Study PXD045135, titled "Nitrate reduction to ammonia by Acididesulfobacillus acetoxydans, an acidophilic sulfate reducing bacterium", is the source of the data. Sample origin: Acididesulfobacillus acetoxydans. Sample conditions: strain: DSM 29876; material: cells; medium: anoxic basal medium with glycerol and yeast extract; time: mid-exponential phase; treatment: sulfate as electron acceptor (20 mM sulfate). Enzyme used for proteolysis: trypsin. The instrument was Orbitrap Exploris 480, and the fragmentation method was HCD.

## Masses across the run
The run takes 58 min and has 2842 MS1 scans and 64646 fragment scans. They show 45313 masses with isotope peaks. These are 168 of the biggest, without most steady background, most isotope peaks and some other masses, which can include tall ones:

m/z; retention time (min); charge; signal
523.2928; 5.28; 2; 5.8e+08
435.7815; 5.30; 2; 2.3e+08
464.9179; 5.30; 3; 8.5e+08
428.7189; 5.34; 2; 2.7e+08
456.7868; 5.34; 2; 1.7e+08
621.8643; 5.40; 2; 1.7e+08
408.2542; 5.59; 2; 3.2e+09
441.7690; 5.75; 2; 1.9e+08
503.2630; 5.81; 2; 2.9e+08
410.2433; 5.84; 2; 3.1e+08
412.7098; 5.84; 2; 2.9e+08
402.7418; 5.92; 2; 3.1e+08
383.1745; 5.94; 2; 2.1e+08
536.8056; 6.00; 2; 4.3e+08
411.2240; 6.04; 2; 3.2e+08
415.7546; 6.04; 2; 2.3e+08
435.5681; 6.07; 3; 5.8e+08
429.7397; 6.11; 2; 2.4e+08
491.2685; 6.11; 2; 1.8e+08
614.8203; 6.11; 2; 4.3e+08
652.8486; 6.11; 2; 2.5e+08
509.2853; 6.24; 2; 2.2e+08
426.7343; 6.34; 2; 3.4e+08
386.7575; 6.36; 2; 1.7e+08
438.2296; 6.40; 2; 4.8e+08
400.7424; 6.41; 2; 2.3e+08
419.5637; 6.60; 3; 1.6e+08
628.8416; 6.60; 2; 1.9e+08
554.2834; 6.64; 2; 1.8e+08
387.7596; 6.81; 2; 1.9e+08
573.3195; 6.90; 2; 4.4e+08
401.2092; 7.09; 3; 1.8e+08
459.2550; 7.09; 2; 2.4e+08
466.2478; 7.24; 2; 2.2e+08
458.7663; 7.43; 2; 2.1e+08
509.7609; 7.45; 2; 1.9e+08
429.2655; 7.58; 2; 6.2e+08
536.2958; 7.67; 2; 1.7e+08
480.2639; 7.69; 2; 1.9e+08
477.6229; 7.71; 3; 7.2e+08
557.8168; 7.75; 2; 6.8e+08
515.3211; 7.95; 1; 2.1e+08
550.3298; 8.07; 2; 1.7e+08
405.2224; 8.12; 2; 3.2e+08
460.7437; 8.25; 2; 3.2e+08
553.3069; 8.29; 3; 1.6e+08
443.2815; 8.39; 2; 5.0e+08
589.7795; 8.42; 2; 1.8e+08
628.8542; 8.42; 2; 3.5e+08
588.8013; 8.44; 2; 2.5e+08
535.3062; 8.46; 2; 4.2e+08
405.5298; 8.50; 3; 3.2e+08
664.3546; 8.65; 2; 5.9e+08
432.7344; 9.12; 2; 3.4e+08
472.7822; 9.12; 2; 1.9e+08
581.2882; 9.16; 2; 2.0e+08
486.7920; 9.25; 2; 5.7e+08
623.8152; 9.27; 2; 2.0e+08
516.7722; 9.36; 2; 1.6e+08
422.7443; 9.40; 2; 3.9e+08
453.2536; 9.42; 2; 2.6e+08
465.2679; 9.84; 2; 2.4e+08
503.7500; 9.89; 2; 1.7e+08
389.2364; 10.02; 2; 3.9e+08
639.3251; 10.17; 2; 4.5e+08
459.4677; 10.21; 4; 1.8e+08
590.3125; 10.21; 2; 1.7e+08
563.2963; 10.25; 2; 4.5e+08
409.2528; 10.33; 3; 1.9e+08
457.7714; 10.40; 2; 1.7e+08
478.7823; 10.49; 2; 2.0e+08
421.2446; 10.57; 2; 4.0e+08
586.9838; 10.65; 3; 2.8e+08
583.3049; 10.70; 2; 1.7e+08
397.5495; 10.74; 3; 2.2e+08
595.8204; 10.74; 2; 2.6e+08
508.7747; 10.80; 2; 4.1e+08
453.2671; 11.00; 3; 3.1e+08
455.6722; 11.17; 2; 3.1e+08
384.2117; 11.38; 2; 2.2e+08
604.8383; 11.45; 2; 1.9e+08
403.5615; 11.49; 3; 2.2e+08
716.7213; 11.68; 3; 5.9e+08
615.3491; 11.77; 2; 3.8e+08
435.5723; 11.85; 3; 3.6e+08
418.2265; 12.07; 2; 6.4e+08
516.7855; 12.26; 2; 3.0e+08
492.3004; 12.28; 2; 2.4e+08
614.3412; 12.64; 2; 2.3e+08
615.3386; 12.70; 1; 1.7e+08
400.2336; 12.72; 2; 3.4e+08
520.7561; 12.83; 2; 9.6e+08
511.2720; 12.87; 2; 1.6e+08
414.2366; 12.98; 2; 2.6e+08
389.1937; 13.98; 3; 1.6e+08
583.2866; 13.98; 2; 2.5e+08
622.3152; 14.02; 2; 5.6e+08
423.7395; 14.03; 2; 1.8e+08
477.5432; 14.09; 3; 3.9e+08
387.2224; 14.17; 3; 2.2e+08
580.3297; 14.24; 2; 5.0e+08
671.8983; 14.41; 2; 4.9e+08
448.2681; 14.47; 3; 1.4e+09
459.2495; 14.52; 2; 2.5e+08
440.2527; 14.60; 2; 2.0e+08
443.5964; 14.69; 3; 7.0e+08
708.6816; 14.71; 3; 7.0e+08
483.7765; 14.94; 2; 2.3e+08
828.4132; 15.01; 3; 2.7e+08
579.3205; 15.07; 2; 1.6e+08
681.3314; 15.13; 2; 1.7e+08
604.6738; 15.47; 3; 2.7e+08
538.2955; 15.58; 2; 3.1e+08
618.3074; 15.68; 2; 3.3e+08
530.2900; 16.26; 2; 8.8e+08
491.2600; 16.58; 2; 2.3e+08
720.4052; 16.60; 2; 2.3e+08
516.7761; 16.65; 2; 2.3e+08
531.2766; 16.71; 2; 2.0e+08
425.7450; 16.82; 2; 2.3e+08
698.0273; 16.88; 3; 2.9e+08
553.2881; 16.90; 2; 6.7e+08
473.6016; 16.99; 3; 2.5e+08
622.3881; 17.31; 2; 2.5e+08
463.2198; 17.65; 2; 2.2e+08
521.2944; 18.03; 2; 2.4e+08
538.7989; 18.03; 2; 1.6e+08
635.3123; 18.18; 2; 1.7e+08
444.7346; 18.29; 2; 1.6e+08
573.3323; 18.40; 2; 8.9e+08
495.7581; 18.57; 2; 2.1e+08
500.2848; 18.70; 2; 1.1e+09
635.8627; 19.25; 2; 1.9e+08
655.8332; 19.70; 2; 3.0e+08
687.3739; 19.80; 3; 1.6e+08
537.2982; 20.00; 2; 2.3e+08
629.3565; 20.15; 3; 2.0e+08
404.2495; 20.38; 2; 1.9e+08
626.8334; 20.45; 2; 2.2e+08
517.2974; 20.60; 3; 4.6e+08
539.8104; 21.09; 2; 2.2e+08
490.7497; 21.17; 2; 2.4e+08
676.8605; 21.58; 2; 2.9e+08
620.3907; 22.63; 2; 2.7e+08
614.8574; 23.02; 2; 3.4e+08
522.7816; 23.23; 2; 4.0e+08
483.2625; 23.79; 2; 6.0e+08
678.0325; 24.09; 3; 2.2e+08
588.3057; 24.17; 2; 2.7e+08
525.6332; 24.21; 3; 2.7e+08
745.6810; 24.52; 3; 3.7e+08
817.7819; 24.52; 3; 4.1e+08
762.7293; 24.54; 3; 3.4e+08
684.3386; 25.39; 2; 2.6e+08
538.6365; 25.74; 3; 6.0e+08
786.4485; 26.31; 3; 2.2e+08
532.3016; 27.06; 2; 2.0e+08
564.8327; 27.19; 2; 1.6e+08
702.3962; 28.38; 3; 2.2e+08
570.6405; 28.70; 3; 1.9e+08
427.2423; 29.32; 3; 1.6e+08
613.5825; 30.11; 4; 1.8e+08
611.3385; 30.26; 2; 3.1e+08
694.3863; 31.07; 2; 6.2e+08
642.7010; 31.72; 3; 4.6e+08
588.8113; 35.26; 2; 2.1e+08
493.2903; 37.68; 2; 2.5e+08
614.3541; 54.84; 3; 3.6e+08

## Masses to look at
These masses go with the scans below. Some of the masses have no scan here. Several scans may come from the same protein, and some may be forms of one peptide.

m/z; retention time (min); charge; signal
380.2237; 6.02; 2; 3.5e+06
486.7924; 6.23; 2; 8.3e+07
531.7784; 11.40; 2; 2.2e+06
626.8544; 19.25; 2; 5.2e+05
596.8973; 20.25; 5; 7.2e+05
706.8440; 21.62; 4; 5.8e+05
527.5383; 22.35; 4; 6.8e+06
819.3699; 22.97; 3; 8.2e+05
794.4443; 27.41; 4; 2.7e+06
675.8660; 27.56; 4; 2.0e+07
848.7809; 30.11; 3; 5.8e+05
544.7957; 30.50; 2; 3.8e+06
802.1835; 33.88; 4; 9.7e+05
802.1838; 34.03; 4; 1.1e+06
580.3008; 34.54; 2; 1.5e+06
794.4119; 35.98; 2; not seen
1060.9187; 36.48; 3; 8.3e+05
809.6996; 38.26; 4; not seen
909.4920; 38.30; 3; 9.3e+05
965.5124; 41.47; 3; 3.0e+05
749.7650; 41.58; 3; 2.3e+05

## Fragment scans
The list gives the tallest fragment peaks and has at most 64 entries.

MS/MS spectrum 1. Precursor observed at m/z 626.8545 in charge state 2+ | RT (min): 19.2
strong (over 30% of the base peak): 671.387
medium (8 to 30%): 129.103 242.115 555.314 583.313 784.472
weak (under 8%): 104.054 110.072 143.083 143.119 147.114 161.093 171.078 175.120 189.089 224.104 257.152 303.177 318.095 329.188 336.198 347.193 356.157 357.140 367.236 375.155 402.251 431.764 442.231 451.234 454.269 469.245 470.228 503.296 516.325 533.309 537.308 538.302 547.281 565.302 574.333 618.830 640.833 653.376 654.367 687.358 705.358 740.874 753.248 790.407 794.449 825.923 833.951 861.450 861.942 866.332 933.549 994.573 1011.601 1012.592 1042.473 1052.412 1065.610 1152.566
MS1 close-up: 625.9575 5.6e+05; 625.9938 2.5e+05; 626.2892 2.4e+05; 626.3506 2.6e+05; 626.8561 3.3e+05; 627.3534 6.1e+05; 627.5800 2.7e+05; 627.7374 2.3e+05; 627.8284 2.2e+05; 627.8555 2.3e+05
Peptide: T[-18.0106]SANLLPATVQR (prob. 0.55) / TS[-18.0106]ANLLPATVQR (prob. 0.35)
Positional isomers that this scan does not fully resolve.
Annotated peaks (top candidate):
ion	m/z
a2	143.083
b2	171.078
y1	175.120
b3-H2O	224.104
b3	242.115
y2	303.177
y6 2+	336.198
b4	356.157
y3	402.251
b5-H2O	451.234
b5	469.245
y4	503.296
y10-NH3 2+	533.309
b6-NH3	565.302
y5	574.333
y6-H2O	653.376
y6-NH3	654.367
y6	671.387
y7	784.472
y9-NH3	994.573
y9	1011.601
y10-NH3	1065.610

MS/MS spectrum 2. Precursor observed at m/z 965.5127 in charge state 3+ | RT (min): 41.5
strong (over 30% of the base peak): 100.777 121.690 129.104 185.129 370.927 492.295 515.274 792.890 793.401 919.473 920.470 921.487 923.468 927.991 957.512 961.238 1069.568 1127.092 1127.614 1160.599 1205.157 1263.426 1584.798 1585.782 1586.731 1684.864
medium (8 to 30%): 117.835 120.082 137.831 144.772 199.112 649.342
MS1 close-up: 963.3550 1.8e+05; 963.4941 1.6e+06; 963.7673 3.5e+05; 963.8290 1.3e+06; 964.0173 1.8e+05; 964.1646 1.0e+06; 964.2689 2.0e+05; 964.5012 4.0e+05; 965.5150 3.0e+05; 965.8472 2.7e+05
Peptide: LAAETGVDGILAVVPYYN[+0.9840]KPSQDGLFR (prob. 0.75) / LAAETGVDGILAVVPYYNKPSQ[+0.9840]DGLFR (prob. 0.10)
Positional isomers that this scan does not fully resolve.
Annotated peaks (top candidate):
ion	m/z
Imm-F	120.082
b2	185.129
y4	492.295
y9-H2O 2+	515.274
y13 2+	793.401
y8	919.473
y8 M+1	920.470
y16 2+	927.991
y19 2+	1069.568
y20 2+	1127.092
y22 2+	1205.157
y13	1585.782
y14	1684.864

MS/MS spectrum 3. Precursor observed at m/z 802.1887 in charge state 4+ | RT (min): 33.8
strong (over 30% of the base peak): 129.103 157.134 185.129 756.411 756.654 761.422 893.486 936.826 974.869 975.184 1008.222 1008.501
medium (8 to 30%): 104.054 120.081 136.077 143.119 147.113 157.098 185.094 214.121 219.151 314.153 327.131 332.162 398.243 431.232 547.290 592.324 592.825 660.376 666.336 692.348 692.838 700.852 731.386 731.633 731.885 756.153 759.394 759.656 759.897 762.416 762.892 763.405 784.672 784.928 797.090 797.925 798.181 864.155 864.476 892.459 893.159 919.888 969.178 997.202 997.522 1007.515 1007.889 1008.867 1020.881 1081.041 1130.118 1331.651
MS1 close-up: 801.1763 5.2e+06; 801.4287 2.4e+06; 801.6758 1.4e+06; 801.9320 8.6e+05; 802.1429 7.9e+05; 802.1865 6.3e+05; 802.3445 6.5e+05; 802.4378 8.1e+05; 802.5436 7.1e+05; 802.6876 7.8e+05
Peptide: ALVNMSGFKAGGLRLPLVDATEGEREYLAK (prob. 0.60)
Annotated peaks:
ion	m/z
Imm-M	104.054
Imm-F	120.081
y1-H2O	129.103
Imm-Y	136.077
y1	147.113
a2	157.134
b2	185.129
b4	398.243
y27 4+	731.386
y27 4+ M+1	731.633
y27 4+ M+2	731.885
y28 4+	756.153
y28 4+ M+1	756.411
y6-H2O	761.422
y6-NH3	762.416
prec-NH3 4+	797.925
prec-NH3 4+ M+1	798.181
y25 3+	893.159
y16-H2O 2+	893.486
y26 3+	936.826

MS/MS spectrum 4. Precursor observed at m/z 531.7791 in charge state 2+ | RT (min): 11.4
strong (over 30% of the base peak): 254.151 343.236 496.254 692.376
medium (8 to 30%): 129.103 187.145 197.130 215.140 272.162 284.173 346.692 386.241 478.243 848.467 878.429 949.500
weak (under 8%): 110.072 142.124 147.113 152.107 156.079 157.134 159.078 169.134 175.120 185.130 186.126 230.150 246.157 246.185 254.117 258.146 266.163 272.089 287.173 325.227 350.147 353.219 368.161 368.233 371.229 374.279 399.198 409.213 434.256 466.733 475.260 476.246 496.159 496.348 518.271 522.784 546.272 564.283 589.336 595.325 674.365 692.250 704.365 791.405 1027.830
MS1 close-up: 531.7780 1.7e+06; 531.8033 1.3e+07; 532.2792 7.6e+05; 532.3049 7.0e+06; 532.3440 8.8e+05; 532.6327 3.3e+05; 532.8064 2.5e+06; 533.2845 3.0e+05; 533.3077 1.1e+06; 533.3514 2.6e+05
Peptide: LASSDITEAR (prob. 0.99)
Annotated peaks:
ion	m/z
a2	157.134
y1	175.120
b2	185.130
y2	246.157
b3-H2O	254.151
b3	272.162
y4	476.246
y5	589.336
y6	704.365
y8	878.429
Another precursor seems to contribute: ITGVPVPDHK/2 at m/z 531.80, with y1 147.113, b2 215.140, y2 284.173, b4 371.229, y4 496.254, y5 595.325, y6 692.376, y8 848.467

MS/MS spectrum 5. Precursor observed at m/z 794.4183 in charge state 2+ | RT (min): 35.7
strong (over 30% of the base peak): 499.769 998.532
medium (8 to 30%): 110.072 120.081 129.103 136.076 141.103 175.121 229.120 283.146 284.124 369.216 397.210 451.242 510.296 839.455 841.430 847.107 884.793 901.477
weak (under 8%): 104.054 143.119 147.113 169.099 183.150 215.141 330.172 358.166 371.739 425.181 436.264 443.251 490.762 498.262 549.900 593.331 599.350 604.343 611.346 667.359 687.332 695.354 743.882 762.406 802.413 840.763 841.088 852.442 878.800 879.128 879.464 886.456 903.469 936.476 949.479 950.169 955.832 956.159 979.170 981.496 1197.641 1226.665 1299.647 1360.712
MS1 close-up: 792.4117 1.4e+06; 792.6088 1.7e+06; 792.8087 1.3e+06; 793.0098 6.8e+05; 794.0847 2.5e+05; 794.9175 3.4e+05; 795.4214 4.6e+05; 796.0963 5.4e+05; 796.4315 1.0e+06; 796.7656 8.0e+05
Peptide: no peptide assigned

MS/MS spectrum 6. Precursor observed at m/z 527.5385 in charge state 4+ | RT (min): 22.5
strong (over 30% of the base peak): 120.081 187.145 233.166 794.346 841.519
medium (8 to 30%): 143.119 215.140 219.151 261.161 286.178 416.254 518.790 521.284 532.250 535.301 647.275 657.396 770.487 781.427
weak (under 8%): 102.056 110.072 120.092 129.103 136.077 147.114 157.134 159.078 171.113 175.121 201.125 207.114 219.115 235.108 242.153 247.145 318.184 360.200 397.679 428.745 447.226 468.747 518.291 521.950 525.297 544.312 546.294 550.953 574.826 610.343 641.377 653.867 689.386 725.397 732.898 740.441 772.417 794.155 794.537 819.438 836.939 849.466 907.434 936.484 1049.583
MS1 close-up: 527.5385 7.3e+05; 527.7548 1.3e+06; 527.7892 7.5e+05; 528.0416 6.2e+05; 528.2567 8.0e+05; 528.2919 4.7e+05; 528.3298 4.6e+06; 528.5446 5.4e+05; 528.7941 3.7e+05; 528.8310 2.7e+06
Peptide: VFAVEPSASAVLSGKEPGPHK (prob. 0.99)
Annotated peaks:
ion	m/z
Imm-E	102.056
Imm-H	110.072
Imm-F	120.081
y1-H2O	129.103
y1	147.114
a2	219.151
b2	247.145
b3	318.184
FAVE internal	447.226
y9 2+	468.747
y16 3+	521.284
y10 2+	525.297
y5	535.301
b5	546.294
y11 2+	574.826
y12 2+	610.343
y13 2+	653.867
y14 2+	689.386
y15 2+	732.898
y16-H2O 2+	772.417
y16 2+	781.427
y17-H2O 2+	836.939
y8	849.466
y9	936.484
y10	1049.583
Another precursor seems to contribute: FIFDGDGQR/2 at m/z 527.75, with y1 175.121, b2 261.161, y3 360.200, y5 532.250, y6 647.275, y7 794.346, y8 907.434

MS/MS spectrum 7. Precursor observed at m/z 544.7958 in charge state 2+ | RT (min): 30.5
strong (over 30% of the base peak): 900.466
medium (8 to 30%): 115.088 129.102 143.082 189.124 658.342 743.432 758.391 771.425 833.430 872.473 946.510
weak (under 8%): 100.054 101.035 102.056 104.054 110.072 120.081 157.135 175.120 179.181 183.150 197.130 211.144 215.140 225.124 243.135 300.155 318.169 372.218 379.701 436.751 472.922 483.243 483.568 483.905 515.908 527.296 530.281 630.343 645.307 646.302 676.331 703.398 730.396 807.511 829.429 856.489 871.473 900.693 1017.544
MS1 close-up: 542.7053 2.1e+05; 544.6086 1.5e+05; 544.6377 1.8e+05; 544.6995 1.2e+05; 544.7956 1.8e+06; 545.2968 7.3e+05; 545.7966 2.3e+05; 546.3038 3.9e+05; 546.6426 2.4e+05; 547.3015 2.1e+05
Peptide: AALDRMLELG (prob. 0.99)
Annotated peaks:
ion	m/z
Imm-E	102.056
Imm-M	104.054
a2	115.088
b2	143.082
y2	189.124
LE-CO internal	215.140
LE-H2O internal	225.124
LE internal	243.135
y3-H2O	300.155
y3	318.169
b5	527.296
RMLE internal	530.281
a6	630.343
b6	658.342
a7	743.432
b7	771.425
y7	833.430
a8	872.473
b8	900.466
y8	946.510
y9	1017.544

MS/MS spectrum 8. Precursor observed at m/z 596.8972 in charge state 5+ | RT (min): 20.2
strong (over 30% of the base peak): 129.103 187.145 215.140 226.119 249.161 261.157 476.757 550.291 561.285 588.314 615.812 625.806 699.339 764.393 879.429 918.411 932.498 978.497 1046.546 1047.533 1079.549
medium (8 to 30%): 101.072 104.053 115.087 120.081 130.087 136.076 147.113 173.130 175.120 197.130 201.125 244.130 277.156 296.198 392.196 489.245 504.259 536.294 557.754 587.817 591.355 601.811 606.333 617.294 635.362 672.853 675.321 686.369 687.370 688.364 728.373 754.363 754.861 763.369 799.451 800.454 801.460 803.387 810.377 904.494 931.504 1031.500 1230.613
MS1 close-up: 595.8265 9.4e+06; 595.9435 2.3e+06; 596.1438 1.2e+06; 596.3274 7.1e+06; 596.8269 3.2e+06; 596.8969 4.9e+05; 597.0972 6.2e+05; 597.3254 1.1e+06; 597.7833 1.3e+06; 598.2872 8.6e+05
Peptide: LVREHPGYFMPQQFENGANPEAHRR (prob. 0.90)
Annotated peaks:
ion	m/z
Imm-Q	101.072
Imm-M	104.053
Imm-F	120.081
Imm-Y	136.076
y1	175.120
b8 2+	476.757
y9 2+	504.259
b9 2+	550.291
y10 2+	561.285
b10 2+	615.812
y11-NH3 2+	617.294
y11 2+	625.806
b5	635.362
y12 2+	699.339
b12 2+	728.373
y13-H2O 2+	754.363
y13-NH3 2+	754.861
y13 2+	763.369
y8-H2O	932.498
b10	1230.613
Another precursor seems to contribute: RMPSITLMNK/2 at m/z 595.83, with y1 147.113, y2 261.157, y3 392.196, y5 606.333, b6 686.369, b7 799.451

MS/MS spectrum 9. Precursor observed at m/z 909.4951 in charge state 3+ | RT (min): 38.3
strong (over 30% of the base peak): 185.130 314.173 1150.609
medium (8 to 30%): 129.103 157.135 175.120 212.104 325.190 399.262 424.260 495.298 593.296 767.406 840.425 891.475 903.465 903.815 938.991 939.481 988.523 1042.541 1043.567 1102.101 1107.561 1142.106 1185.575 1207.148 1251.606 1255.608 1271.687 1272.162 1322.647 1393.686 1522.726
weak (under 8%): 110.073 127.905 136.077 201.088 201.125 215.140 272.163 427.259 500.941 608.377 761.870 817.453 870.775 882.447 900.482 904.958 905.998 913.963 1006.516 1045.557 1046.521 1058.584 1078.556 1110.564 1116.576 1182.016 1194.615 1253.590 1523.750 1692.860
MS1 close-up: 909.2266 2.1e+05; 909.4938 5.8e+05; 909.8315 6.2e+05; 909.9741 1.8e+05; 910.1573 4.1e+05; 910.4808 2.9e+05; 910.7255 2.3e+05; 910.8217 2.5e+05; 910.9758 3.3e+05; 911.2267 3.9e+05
Peptide: LAEIPNIVALK[+42.0106]EAAGSTDQMSELKR (prob. 0.99)
Annotated peaks:
ion	m/z
a2	157.135
y1	175.120
b2	185.130
AE internal	201.088
PN internal	212.104
b3	314.173
IPN internal	325.190
a4	399.262
PNIV internal	424.260
b4	427.259
PNIVA internal	495.298
PNIVAL internal	608.377
y14 2+	761.870
y7	891.475
y16 2+	903.465
prec-NH3 3+	903.815
y17 2+	938.991
y18 2+	988.523
y8	1006.516
y20 2+	1102.101
y9	1107.561
y21-NH3 2+	1142.106
y21 2+	1150.609
y22 2+	1207.148
y11	1251.606
y23 2+	1271.687
y12	1322.647
y13	1393.686
y14	1522.726
y15	1692.860

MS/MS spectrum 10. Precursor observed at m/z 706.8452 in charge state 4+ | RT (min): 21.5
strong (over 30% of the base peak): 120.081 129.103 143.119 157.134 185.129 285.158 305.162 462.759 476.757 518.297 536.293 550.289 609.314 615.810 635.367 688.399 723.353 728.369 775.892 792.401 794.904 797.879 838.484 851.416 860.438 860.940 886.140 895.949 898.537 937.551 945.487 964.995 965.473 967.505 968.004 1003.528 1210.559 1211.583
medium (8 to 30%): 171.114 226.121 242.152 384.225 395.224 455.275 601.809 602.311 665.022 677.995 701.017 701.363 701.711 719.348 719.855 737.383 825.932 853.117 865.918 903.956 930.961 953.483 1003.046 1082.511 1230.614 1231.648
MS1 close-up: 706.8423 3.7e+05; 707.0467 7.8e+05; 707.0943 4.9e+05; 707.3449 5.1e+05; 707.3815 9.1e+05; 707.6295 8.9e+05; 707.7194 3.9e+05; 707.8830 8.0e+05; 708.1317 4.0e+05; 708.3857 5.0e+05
Compared with scan 8, the neutral mass is about 156.10 Da lighter. Shared peaks include scan 8's b5, b8 2+, b9 2+, b10, b10 2+ and b12 2+.
Peptide: LVREHPGYFMPQQFENGANPEAHR (prob. 0.99)
Annotated peaks:
ion	m/z
Imm-F	120.081
y5 2+	305.162
b7 2+	395.224
b8 2+	476.757
b9 2+	550.289
y5	609.314
b10 2+	615.810
b5	635.367
b12-NH3 2+	719.855
y6	723.353
b12 2+	728.369
b13 2+	792.401
y14 2+	797.879
y8	851.416
b14 2+	865.918
y9	965.473
b10	1230.614
Another precursor seems to contribute: GIVVREPSVVAMDM[+15.9949]DNKAPLAVGDKAK/4 at m/z 707.38, with b2 171.114, y5 518.297, y7 688.399, b8 838.484, y9 898.537, b9 937.551

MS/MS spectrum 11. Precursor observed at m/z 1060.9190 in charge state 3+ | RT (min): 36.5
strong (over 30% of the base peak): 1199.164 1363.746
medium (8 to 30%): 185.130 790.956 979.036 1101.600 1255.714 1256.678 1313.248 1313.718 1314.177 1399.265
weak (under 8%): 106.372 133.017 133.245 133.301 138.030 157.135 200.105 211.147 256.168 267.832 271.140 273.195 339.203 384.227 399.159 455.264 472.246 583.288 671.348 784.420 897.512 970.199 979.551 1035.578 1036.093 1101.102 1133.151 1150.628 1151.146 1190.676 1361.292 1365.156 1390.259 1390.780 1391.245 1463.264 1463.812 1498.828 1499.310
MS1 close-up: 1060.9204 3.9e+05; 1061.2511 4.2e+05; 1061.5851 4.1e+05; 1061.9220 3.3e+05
Peptide: ALAQATDLPVMLYNVPGRTSANLLPATVQR (prob. 0.90)
Annotated peaks:
ion	m/z
a2	157.135
b2	185.130
AQ internal	200.105
LP internal	211.147
b3	256.168
AQA internal	271.140
b4	384.227
b5	455.264
b7	671.348
b8	784.420
y15 2+	790.956
y17 2+	897.512
y18 2+	979.036
y19 2+	1035.578
y20 2+	1101.102
y20 2+ M+1	1101.600
y21 2+	1150.628
y22-NH3 2+	1190.676
y22 2+	1199.164
y23 2+	1255.714
y24 2+	1313.248
y25 2+	1363.746
b27 2+	1390.259
y26 2+	1399.265
y27 2+	1463.264
y28 2+	1498.828

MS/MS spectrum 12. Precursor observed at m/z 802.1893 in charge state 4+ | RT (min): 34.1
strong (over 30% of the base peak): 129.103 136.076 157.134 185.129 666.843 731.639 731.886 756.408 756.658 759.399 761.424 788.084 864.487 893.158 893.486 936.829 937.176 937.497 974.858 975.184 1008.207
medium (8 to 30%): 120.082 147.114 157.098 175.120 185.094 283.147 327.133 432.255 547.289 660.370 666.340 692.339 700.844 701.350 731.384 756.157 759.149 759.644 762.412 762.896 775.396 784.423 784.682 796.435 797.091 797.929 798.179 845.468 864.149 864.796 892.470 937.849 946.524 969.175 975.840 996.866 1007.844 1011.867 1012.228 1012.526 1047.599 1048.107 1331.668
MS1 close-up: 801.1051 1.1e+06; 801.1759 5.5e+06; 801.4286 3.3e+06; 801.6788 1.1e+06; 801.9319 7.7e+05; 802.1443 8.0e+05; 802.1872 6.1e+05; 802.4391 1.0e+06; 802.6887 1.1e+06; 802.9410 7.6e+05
Peptide: ALVNMSGFKAGGLRLPLVDATEGEREYLAK (prob. 0.60)
Annotated peaks:
ion	m/z
Imm-F	120.082
y1-H2O	129.103
Imm-Y	136.076
y1	147.114
a2	157.134
b2	185.129
y28 4+	756.157
y28 4+ M+1	756.408
y28 4+ M+2	756.658
y6-H2O	761.424
y6-NH3	762.412
prec-NH3 4+	797.929
prec-NH3 4+ M+1	798.179
y24 3+	864.149
y24 3+ M+1	864.487
y25 3+	893.158
y16-H2O 2+	893.486
y26 3+	936.829
y27 3+	974.858
b28 3+	996.866
b21-H2O 2+	1047.599
b21-H2O 2+ M+1	1048.107

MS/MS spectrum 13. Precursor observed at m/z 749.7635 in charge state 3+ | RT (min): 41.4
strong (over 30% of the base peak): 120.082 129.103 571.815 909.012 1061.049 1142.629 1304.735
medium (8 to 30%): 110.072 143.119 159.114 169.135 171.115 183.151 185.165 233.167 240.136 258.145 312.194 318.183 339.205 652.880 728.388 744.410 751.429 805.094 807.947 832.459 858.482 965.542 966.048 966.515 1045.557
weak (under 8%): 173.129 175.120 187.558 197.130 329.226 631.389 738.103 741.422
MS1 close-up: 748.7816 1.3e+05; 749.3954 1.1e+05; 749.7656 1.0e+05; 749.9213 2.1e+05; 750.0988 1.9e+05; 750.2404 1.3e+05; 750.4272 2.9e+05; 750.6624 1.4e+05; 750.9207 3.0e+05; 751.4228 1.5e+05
Peptide: GIFITTNPVPIKALVNMSGFK (prob. 0.90)
Annotated peaks:
ion	m/z
Imm-F	120.082
y1-H2O	129.103
a2	143.119
b2	171.115
b3	318.183
y12 2+	652.880
y15 2+	807.947
y16 2+	858.482
y17 2+	909.012
y18 2+	965.542
y18 2+ M+1	966.048
y9	966.515
y12	1304.735

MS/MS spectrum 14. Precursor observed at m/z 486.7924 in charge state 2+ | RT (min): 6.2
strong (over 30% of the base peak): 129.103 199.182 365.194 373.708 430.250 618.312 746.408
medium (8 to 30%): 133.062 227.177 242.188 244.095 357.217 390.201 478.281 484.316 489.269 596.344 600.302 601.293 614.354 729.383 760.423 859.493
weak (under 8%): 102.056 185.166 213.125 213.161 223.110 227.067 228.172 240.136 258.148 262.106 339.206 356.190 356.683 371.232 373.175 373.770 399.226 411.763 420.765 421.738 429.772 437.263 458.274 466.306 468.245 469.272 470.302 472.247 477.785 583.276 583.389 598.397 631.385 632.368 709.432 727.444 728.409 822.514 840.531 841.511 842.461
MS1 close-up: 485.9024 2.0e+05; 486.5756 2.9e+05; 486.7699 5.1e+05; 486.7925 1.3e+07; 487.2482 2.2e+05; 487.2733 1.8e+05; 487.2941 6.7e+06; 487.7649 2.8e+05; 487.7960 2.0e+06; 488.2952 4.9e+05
Peptide: LLKEVKEN (prob. 0.99)
Annotated peaks:
ion	m/z
Imm-E	102.056
y1	133.062
a2	199.182
b2	227.177
VK internal	228.172
KE-H2O internal	240.136
LK internal	242.188
y2-H2O	244.095
KE internal	258.148
y2	262.106
KEV-H2O internal	339.206
KEV internal	357.217
y6-NH3 2+	365.194
LKE internal	371.232
y3-NH3	373.175
y6 2+	373.708
y3	390.201
b7-H2O 2+	411.763
b7 2+	420.765
y7-NH3 2+	421.738
y7 2+	430.250
b4-H2O	466.306
LKEV internal	470.302
y4-NH3	472.247
prec-H2O 2+	477.785
prec-NH3 2+	478.281
b4	484.316
y4	489.269
b5	583.389
y5-H2O	600.302
y5	618.312
y6-NH3	729.383
y6	746.408
b7-H2O	822.514
b7	840.531
y7-NH3	842.461
y7	859.493

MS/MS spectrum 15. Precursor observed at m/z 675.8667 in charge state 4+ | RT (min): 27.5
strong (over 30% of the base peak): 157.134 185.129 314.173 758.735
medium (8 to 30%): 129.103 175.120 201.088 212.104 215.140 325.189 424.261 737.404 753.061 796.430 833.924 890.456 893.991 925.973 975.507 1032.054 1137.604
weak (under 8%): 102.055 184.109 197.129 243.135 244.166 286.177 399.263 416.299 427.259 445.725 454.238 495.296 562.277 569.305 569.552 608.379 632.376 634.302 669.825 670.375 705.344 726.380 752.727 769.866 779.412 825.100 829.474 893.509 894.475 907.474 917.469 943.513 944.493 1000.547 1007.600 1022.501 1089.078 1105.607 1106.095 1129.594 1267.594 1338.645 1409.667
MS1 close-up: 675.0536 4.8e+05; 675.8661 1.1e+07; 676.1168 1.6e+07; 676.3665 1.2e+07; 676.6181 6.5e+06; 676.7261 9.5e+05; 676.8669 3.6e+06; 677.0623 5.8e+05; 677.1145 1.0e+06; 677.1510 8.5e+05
Against scan 9, this peptide measures about 26.03 Da lighter. Shared peaks include scan 9's b2, b3, b4 and y1. Moved by the same mass, divided by the ion's charge: that scan's y16 2+ to 890.456, y17 2+ to 925.973, y18 2+ to 975.507, y20 2+ to 1089.078, y21 2+ to 1137.604.
Peptide: LAEIPNIVALKEAAGSTDQM[+15.9949]SELKR (prob. 0.99)
Annotated peaks:
ion	m/z
Imm-E	102.055
a2	157.134
y1	175.120
PN-CO internal	184.109
b2	185.129
AE internal	201.088
PN internal	212.104
EI-CO internal	215.140
EI internal	243.135
a3	286.177
b3	314.173
IPN internal	325.189
a4	399.263
y3	416.299
PNIV internal	424.261
b4	427.259
y7-NH3 2+	445.725
y7 2+	454.238
PNIVA internal	495.296
y9 2+	562.277
PNIVAL internal	608.379
y5	632.376
y11 2+	634.302
y12 2+	669.825
y13 2+	705.344
y20 3+	726.380
y21 3+	758.735
y14 2+	769.866
y6	779.412
y22 3+	796.430
y15 2+	833.924
y16 2+	890.456
y7	907.474
y17-NH3 2+	917.469
y17 2+	925.973
y18-CH4SO 2+	943.513
y18 2+	975.507
y8	1022.501
y19 2+	1032.054
y20 2+	1089.078
y21 2+	1137.604
y11	1267.594
y12	1338.645
y13	1409.667

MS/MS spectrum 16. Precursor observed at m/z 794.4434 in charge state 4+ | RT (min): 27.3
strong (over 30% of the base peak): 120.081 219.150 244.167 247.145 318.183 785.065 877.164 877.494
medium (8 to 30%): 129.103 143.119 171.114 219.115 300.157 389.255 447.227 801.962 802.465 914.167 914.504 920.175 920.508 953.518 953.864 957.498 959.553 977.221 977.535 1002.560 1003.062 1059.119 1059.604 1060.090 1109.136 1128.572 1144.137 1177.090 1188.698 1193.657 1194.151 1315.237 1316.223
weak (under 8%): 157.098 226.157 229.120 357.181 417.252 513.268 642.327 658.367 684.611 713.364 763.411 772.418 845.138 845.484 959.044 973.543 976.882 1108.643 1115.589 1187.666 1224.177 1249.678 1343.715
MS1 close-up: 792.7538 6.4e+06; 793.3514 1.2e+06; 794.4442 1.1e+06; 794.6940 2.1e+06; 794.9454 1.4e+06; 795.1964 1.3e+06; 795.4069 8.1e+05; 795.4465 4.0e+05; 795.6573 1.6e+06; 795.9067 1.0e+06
Compared with scan 6, the neutral mass is about 1067.62 Da heavier. Recurring here: that scan's b2 and b3. Moved by the same mass, divided by the ion's charge: scan 6's y9 2+ to 1002.560 (y20 2+ here), y10 2+ to 1059.119 (y21 2+ here), y11 2+ to 1108.643 (y22 2+ here), y13 2+ to 1187.666 (y24 2+ here), y16 2+ to 1315.237 (y27 2+ here).
Peptide: VFAVEPSASAVLSGKEPGPHKIQGIGAGFVPK (prob. 0.90)
Annotated peaks:
ion	m/z
Imm-F	120.081
y1-H2O	129.103
a2	219.150
y2-H2O	226.157
y2	244.167
b2	247.145
AVE internal	300.157
b3	318.183
a4	389.255
b4	417.252
FAVE internal	447.227
PSASAV internal	513.268
y7-NH3	658.367
y16 2+	801.962
y16 2+ M+1	802.465
y9	845.484
y27 3+	877.164
y27 3+ M+1	877.494
y28 3+	920.175
y28 3+ M+1	920.508
y19 2+	959.044
y19 2+ M+1	959.553
y10	973.543
y30 3+	976.882
y30 3+ M+1	977.221
y20 2+	1002.560
y20 2+ M+1	1003.062
y21 2+	1059.119
y22 2+	1108.643
y22 2+ M+1	1109.136
y24 2+	1187.666
b24 2+	1194.151
y27 2+	1315.237

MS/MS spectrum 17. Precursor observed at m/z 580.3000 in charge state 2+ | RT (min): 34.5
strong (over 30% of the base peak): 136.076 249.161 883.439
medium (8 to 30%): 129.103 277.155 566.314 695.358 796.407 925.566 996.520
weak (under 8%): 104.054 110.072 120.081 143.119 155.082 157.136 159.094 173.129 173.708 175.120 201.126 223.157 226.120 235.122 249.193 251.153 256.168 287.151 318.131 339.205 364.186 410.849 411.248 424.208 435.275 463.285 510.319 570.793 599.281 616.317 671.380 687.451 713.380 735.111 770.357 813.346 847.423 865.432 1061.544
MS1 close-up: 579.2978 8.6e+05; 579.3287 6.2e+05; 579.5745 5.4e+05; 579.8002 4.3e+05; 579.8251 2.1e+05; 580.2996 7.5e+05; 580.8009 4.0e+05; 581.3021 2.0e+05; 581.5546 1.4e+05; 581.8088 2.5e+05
Peptide: YLSTEMFRL (prob. 0.99)
Annotated peaks:
ion	m/z
Imm-M	104.054
Imm-F	120.081
Imm-Y	136.076
LS-CO internal	173.129
LS internal	201.126
a2	249.161
b2	277.155
STE internal	318.131
b3	364.186
y3	435.275
y4	566.314
y5	695.358
y6	796.407
y7-H2O	865.432
y7	883.439
y8	996.520

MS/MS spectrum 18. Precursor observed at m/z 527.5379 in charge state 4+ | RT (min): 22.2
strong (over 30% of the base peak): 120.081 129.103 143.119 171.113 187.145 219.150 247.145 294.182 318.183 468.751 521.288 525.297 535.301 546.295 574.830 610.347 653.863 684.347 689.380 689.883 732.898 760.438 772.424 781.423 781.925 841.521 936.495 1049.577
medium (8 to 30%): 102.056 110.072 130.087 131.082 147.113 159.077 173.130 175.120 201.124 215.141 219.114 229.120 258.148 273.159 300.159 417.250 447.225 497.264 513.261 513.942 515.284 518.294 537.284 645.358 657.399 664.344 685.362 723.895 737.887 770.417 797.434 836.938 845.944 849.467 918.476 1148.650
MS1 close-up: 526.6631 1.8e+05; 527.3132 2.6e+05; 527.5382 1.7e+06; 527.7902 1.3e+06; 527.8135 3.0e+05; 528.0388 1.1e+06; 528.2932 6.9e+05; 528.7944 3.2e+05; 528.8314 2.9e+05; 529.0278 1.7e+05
The same precursor as scan 6 and at about the same time. Recurring here: scan 6's y10 2+, y11 2+, y12 2+, y13 2+, y14 2+, y15 2+, y16 2+ and y16 3+.
Peptide: VFAVEPSASAVLSGKEPGPHK (prob. 0.99)
Annotated peaks:
ion	m/z
Imm-E	102.056
Imm-H	110.072
Imm-F	120.081
y1-H2O	129.103
y1-NH3	130.087
SA-CO internal	131.082
AV-CO internal	143.119
y1	147.113
SA internal	159.077
AV internal	171.113
LS-CO internal	173.130
LS internal	201.124
FA internal	219.114
a2	219.150
VE internal	229.120
b2	247.145
KE internal	258.148
SGK internal	273.159
AVE internal	300.159
b3	318.183
b4	417.250
FAVE internal	447.225
y9 2+	468.751
y16 3+	521.288
y10 2+	525.297
y5	535.301
b5	546.295
y11 2+	574.830
y12 2+	610.347
y13 2+	653.863
y6	664.344
y14 2+	689.380
y14 2+ M+1	689.883
y15-H2O 2+	723.895
y15 2+	732.898
y16-H2O 2+	772.424
y16 2+	781.423
y16 2+ M+1	781.925
y17-H2O 2+	836.938
y17 2+	845.944
y8	849.467
y9-H2O	918.476
y9	936.495
y10	1049.577
y11	1148.650

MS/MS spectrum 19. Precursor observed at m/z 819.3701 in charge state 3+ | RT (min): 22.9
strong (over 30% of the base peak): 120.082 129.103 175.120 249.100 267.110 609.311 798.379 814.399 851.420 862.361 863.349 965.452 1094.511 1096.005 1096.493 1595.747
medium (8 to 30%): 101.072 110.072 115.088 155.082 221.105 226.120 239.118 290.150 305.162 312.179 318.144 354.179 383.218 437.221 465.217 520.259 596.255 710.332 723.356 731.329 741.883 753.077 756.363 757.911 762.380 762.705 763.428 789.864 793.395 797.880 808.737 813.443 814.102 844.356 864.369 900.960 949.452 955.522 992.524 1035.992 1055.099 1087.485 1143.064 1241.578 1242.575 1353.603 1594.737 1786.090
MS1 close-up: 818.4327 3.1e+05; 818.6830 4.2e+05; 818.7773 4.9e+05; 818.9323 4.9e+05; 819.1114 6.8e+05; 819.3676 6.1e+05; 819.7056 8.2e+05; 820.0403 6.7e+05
Relative to scan 10, the neutral mass is about 368.26 Da lighter. Recurring here: scan 10's y5, y5 2+, y6, y8, y9 and y14 2+. Shifted by that mass: that scan's b5 to 267.110 (b2 here), b10 to 862.361 (b7 here).
Peptide: EHPGYFMPQQFENGANPEAHR (prob. 0.99)
Annotated peaks:
ion	m/z
Imm-Q	101.072
Imm-H	110.072
Imm-F	120.082
PG internal	155.082
y1	175.120
PQ internal	226.120
a2	239.118
b2-H2O	249.100
b2	267.110
y5 2+	305.162
y2	312.179
PQQ internal	354.179
y3	383.218
PGYF internal	465.217
PGYFM internal	596.255
y5	609.311
y6	723.356
b6	731.329
y14 2+	797.880
b7-H2O	844.356
y8	851.420
b7	862.361
y9	965.452
b9	1087.485
y10	1094.511
y11	1241.578
y11 M+1	1242.575
y14	1594.737
y14 M+1	1595.747

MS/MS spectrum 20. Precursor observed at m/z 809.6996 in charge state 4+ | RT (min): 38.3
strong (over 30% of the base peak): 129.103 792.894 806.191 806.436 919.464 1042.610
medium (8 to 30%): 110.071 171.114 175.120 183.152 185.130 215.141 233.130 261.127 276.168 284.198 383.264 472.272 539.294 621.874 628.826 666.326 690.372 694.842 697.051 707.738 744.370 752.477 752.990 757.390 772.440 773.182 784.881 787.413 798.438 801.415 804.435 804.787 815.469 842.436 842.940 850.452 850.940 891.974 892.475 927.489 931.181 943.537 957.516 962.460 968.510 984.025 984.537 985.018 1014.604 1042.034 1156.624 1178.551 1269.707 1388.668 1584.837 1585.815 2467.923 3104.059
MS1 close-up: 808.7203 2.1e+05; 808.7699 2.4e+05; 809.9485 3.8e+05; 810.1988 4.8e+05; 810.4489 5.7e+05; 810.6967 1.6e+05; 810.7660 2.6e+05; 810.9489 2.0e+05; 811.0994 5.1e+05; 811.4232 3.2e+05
Peptide: LTKLAAETGVDGILAVVPYYNKPSQDGLFR (prob. 0.90)
Annotated peaks:
ion	m/z
y1	175.120
b2	215.141
GIL internal	284.198
LAVV internal	383.264
PYYNK internal	666.326
y12 2+	744.370
y13 2+	792.894
y14 2+	842.436
y14 2+ M+1	842.940
y15 2+	891.974
y15 2+ M+1	892.475
y8	919.464
y16 2+	927.489
y17 2+	984.025
b12	1156.624
b13	1269.707

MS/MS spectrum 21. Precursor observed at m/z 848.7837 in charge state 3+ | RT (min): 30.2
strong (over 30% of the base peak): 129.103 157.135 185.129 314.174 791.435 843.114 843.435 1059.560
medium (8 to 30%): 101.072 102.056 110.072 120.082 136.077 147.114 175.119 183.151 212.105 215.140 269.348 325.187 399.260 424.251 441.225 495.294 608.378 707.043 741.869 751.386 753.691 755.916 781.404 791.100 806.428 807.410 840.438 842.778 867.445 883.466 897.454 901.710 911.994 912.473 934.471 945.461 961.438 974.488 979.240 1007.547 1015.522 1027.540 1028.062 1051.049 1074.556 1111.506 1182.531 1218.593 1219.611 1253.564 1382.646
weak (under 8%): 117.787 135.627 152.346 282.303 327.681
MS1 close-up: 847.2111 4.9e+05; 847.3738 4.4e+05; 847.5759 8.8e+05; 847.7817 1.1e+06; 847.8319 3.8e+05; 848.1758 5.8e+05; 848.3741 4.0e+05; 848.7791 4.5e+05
Relative to scan 15, the neutral mass is about 156.11 Da lighter. The peaks in common include that scan's b2 and b3. Shifted by that mass, divided by the ion's charge: scan 15's y11 to 1111.506 (y10 here), y12 to 1182.531 (y11 here), y13 to 1253.564 (y12 here), y18 2+ to 897.454 (y17 2+ here), y21 2+ to 1059.560 (y20 2+ here).
Peptide: LAEIPNIVALKEAAGSTDQM[+15.9949]SELK (prob. 0.90)
Annotated peaks:
ion	m/z
Imm-Q	101.072
Imm-E	102.056
y1-H2O	129.103
y1	147.114
a2	157.135
b2	185.129
PN internal	212.105
b3	314.174
IPN internal	325.187
PNIVA internal	495.294
PNIVAL internal	608.378
prec-H2O 3+	842.778
prec-NH3 3+	843.114
y17 2+	897.454
y18-NH3 2+	945.461
y20-NH3 2+	1051.049
y20 2+	1059.560
y10	1111.506
y11	1182.531
y12	1253.564
y13	1382.646

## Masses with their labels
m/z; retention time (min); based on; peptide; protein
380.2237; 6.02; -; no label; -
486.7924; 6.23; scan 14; LLKEVKEN; dapA
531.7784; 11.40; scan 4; LASSDITEAR; nadA
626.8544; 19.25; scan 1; T[-18.0106]SANLLPATVQR (site uncertain); dapA
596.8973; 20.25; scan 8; LVREHPGYFMPQQFENGANPEAHRR; Cysteine synthase (A0A8S0XBV4)
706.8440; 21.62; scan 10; LVREHPGYFMPQQFENGANPEAHR; Cysteine synthase (A0A8S0XBV4)
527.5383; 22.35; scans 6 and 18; VFAVEPSASAVLSGKEPGPHK; Cysteine synthase (A0A8S0XBV4)
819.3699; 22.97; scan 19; EHPGYFMPQQFENGANPEAHR; Cysteine synthase (A0A8S0XBV4)
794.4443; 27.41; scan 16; VFAVEPSASAVLSGKEPGPHKIQGIGAGFVPK; Cysteine synthase (A0A8S0XBV4)
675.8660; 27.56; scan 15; LAEIPNIVALKEAAGSTDQM[+15.9949]SELKR; dapA
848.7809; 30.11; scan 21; LAEIPNIVALKEAAGSTDQM[+15.9949]SELK; dapA
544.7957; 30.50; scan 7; AALDRMLELG; nadA
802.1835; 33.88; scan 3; ALVNMSGFKAGGLRLPLVDATEGEREYLAK (uncertain); dapA, if the peptide is right
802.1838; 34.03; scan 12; ALVNMSGFKAGGLRLPLVDATEGEREYLAK (uncertain); dapA, if the peptide is right
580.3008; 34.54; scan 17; YLSTEMFRL; Cysteine synthase (A0A8S0XBV4)
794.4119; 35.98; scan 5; no label; -
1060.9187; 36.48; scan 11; ALAQATDLPVMLYNVPGRTSANLLPATVQR; dapA
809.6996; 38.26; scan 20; LTKLAAETGVDGILAVVPYYNKPSQDGLFR; dapA
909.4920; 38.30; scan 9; LAEIPNIVALK[+42.0106]EAAGSTDQMSELKR; dapA
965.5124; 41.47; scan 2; LAAETGVDGILAVVPYYN[+0.9840]KPSQDGLFR (uncertain); dapA, if the peptide is right
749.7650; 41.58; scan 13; GIFITTNPVPIKALVNMSGFK; dapA

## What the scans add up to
- Scans 1, 9, 11, 13, 14, 15, 20 and 21: 7 peptides of 4-hydroxy-tetrahydrodipicolinate synthase (dapA, A0A8S0X6H2). These scans cover residues 92-121, 125-179, 246-266 and 288-295 of its 295 residues. Scans 2, 3 and 12 may belong here too.
- Scans 4 and 7: 2 peptides of Quinolinate synthase (nadA, A0A8S0X3A6). These scans cover residues 184-193 and 300-309 of its 309 residues.
- Scans 6, 8, 10, 16, 17, 18 and 19: 6 peptides of Cysteine synthase (DEACI_2343, A0A8S0XBV4). These scans cover residues 135-159, 201-232 and 300-308 of its 308 residues.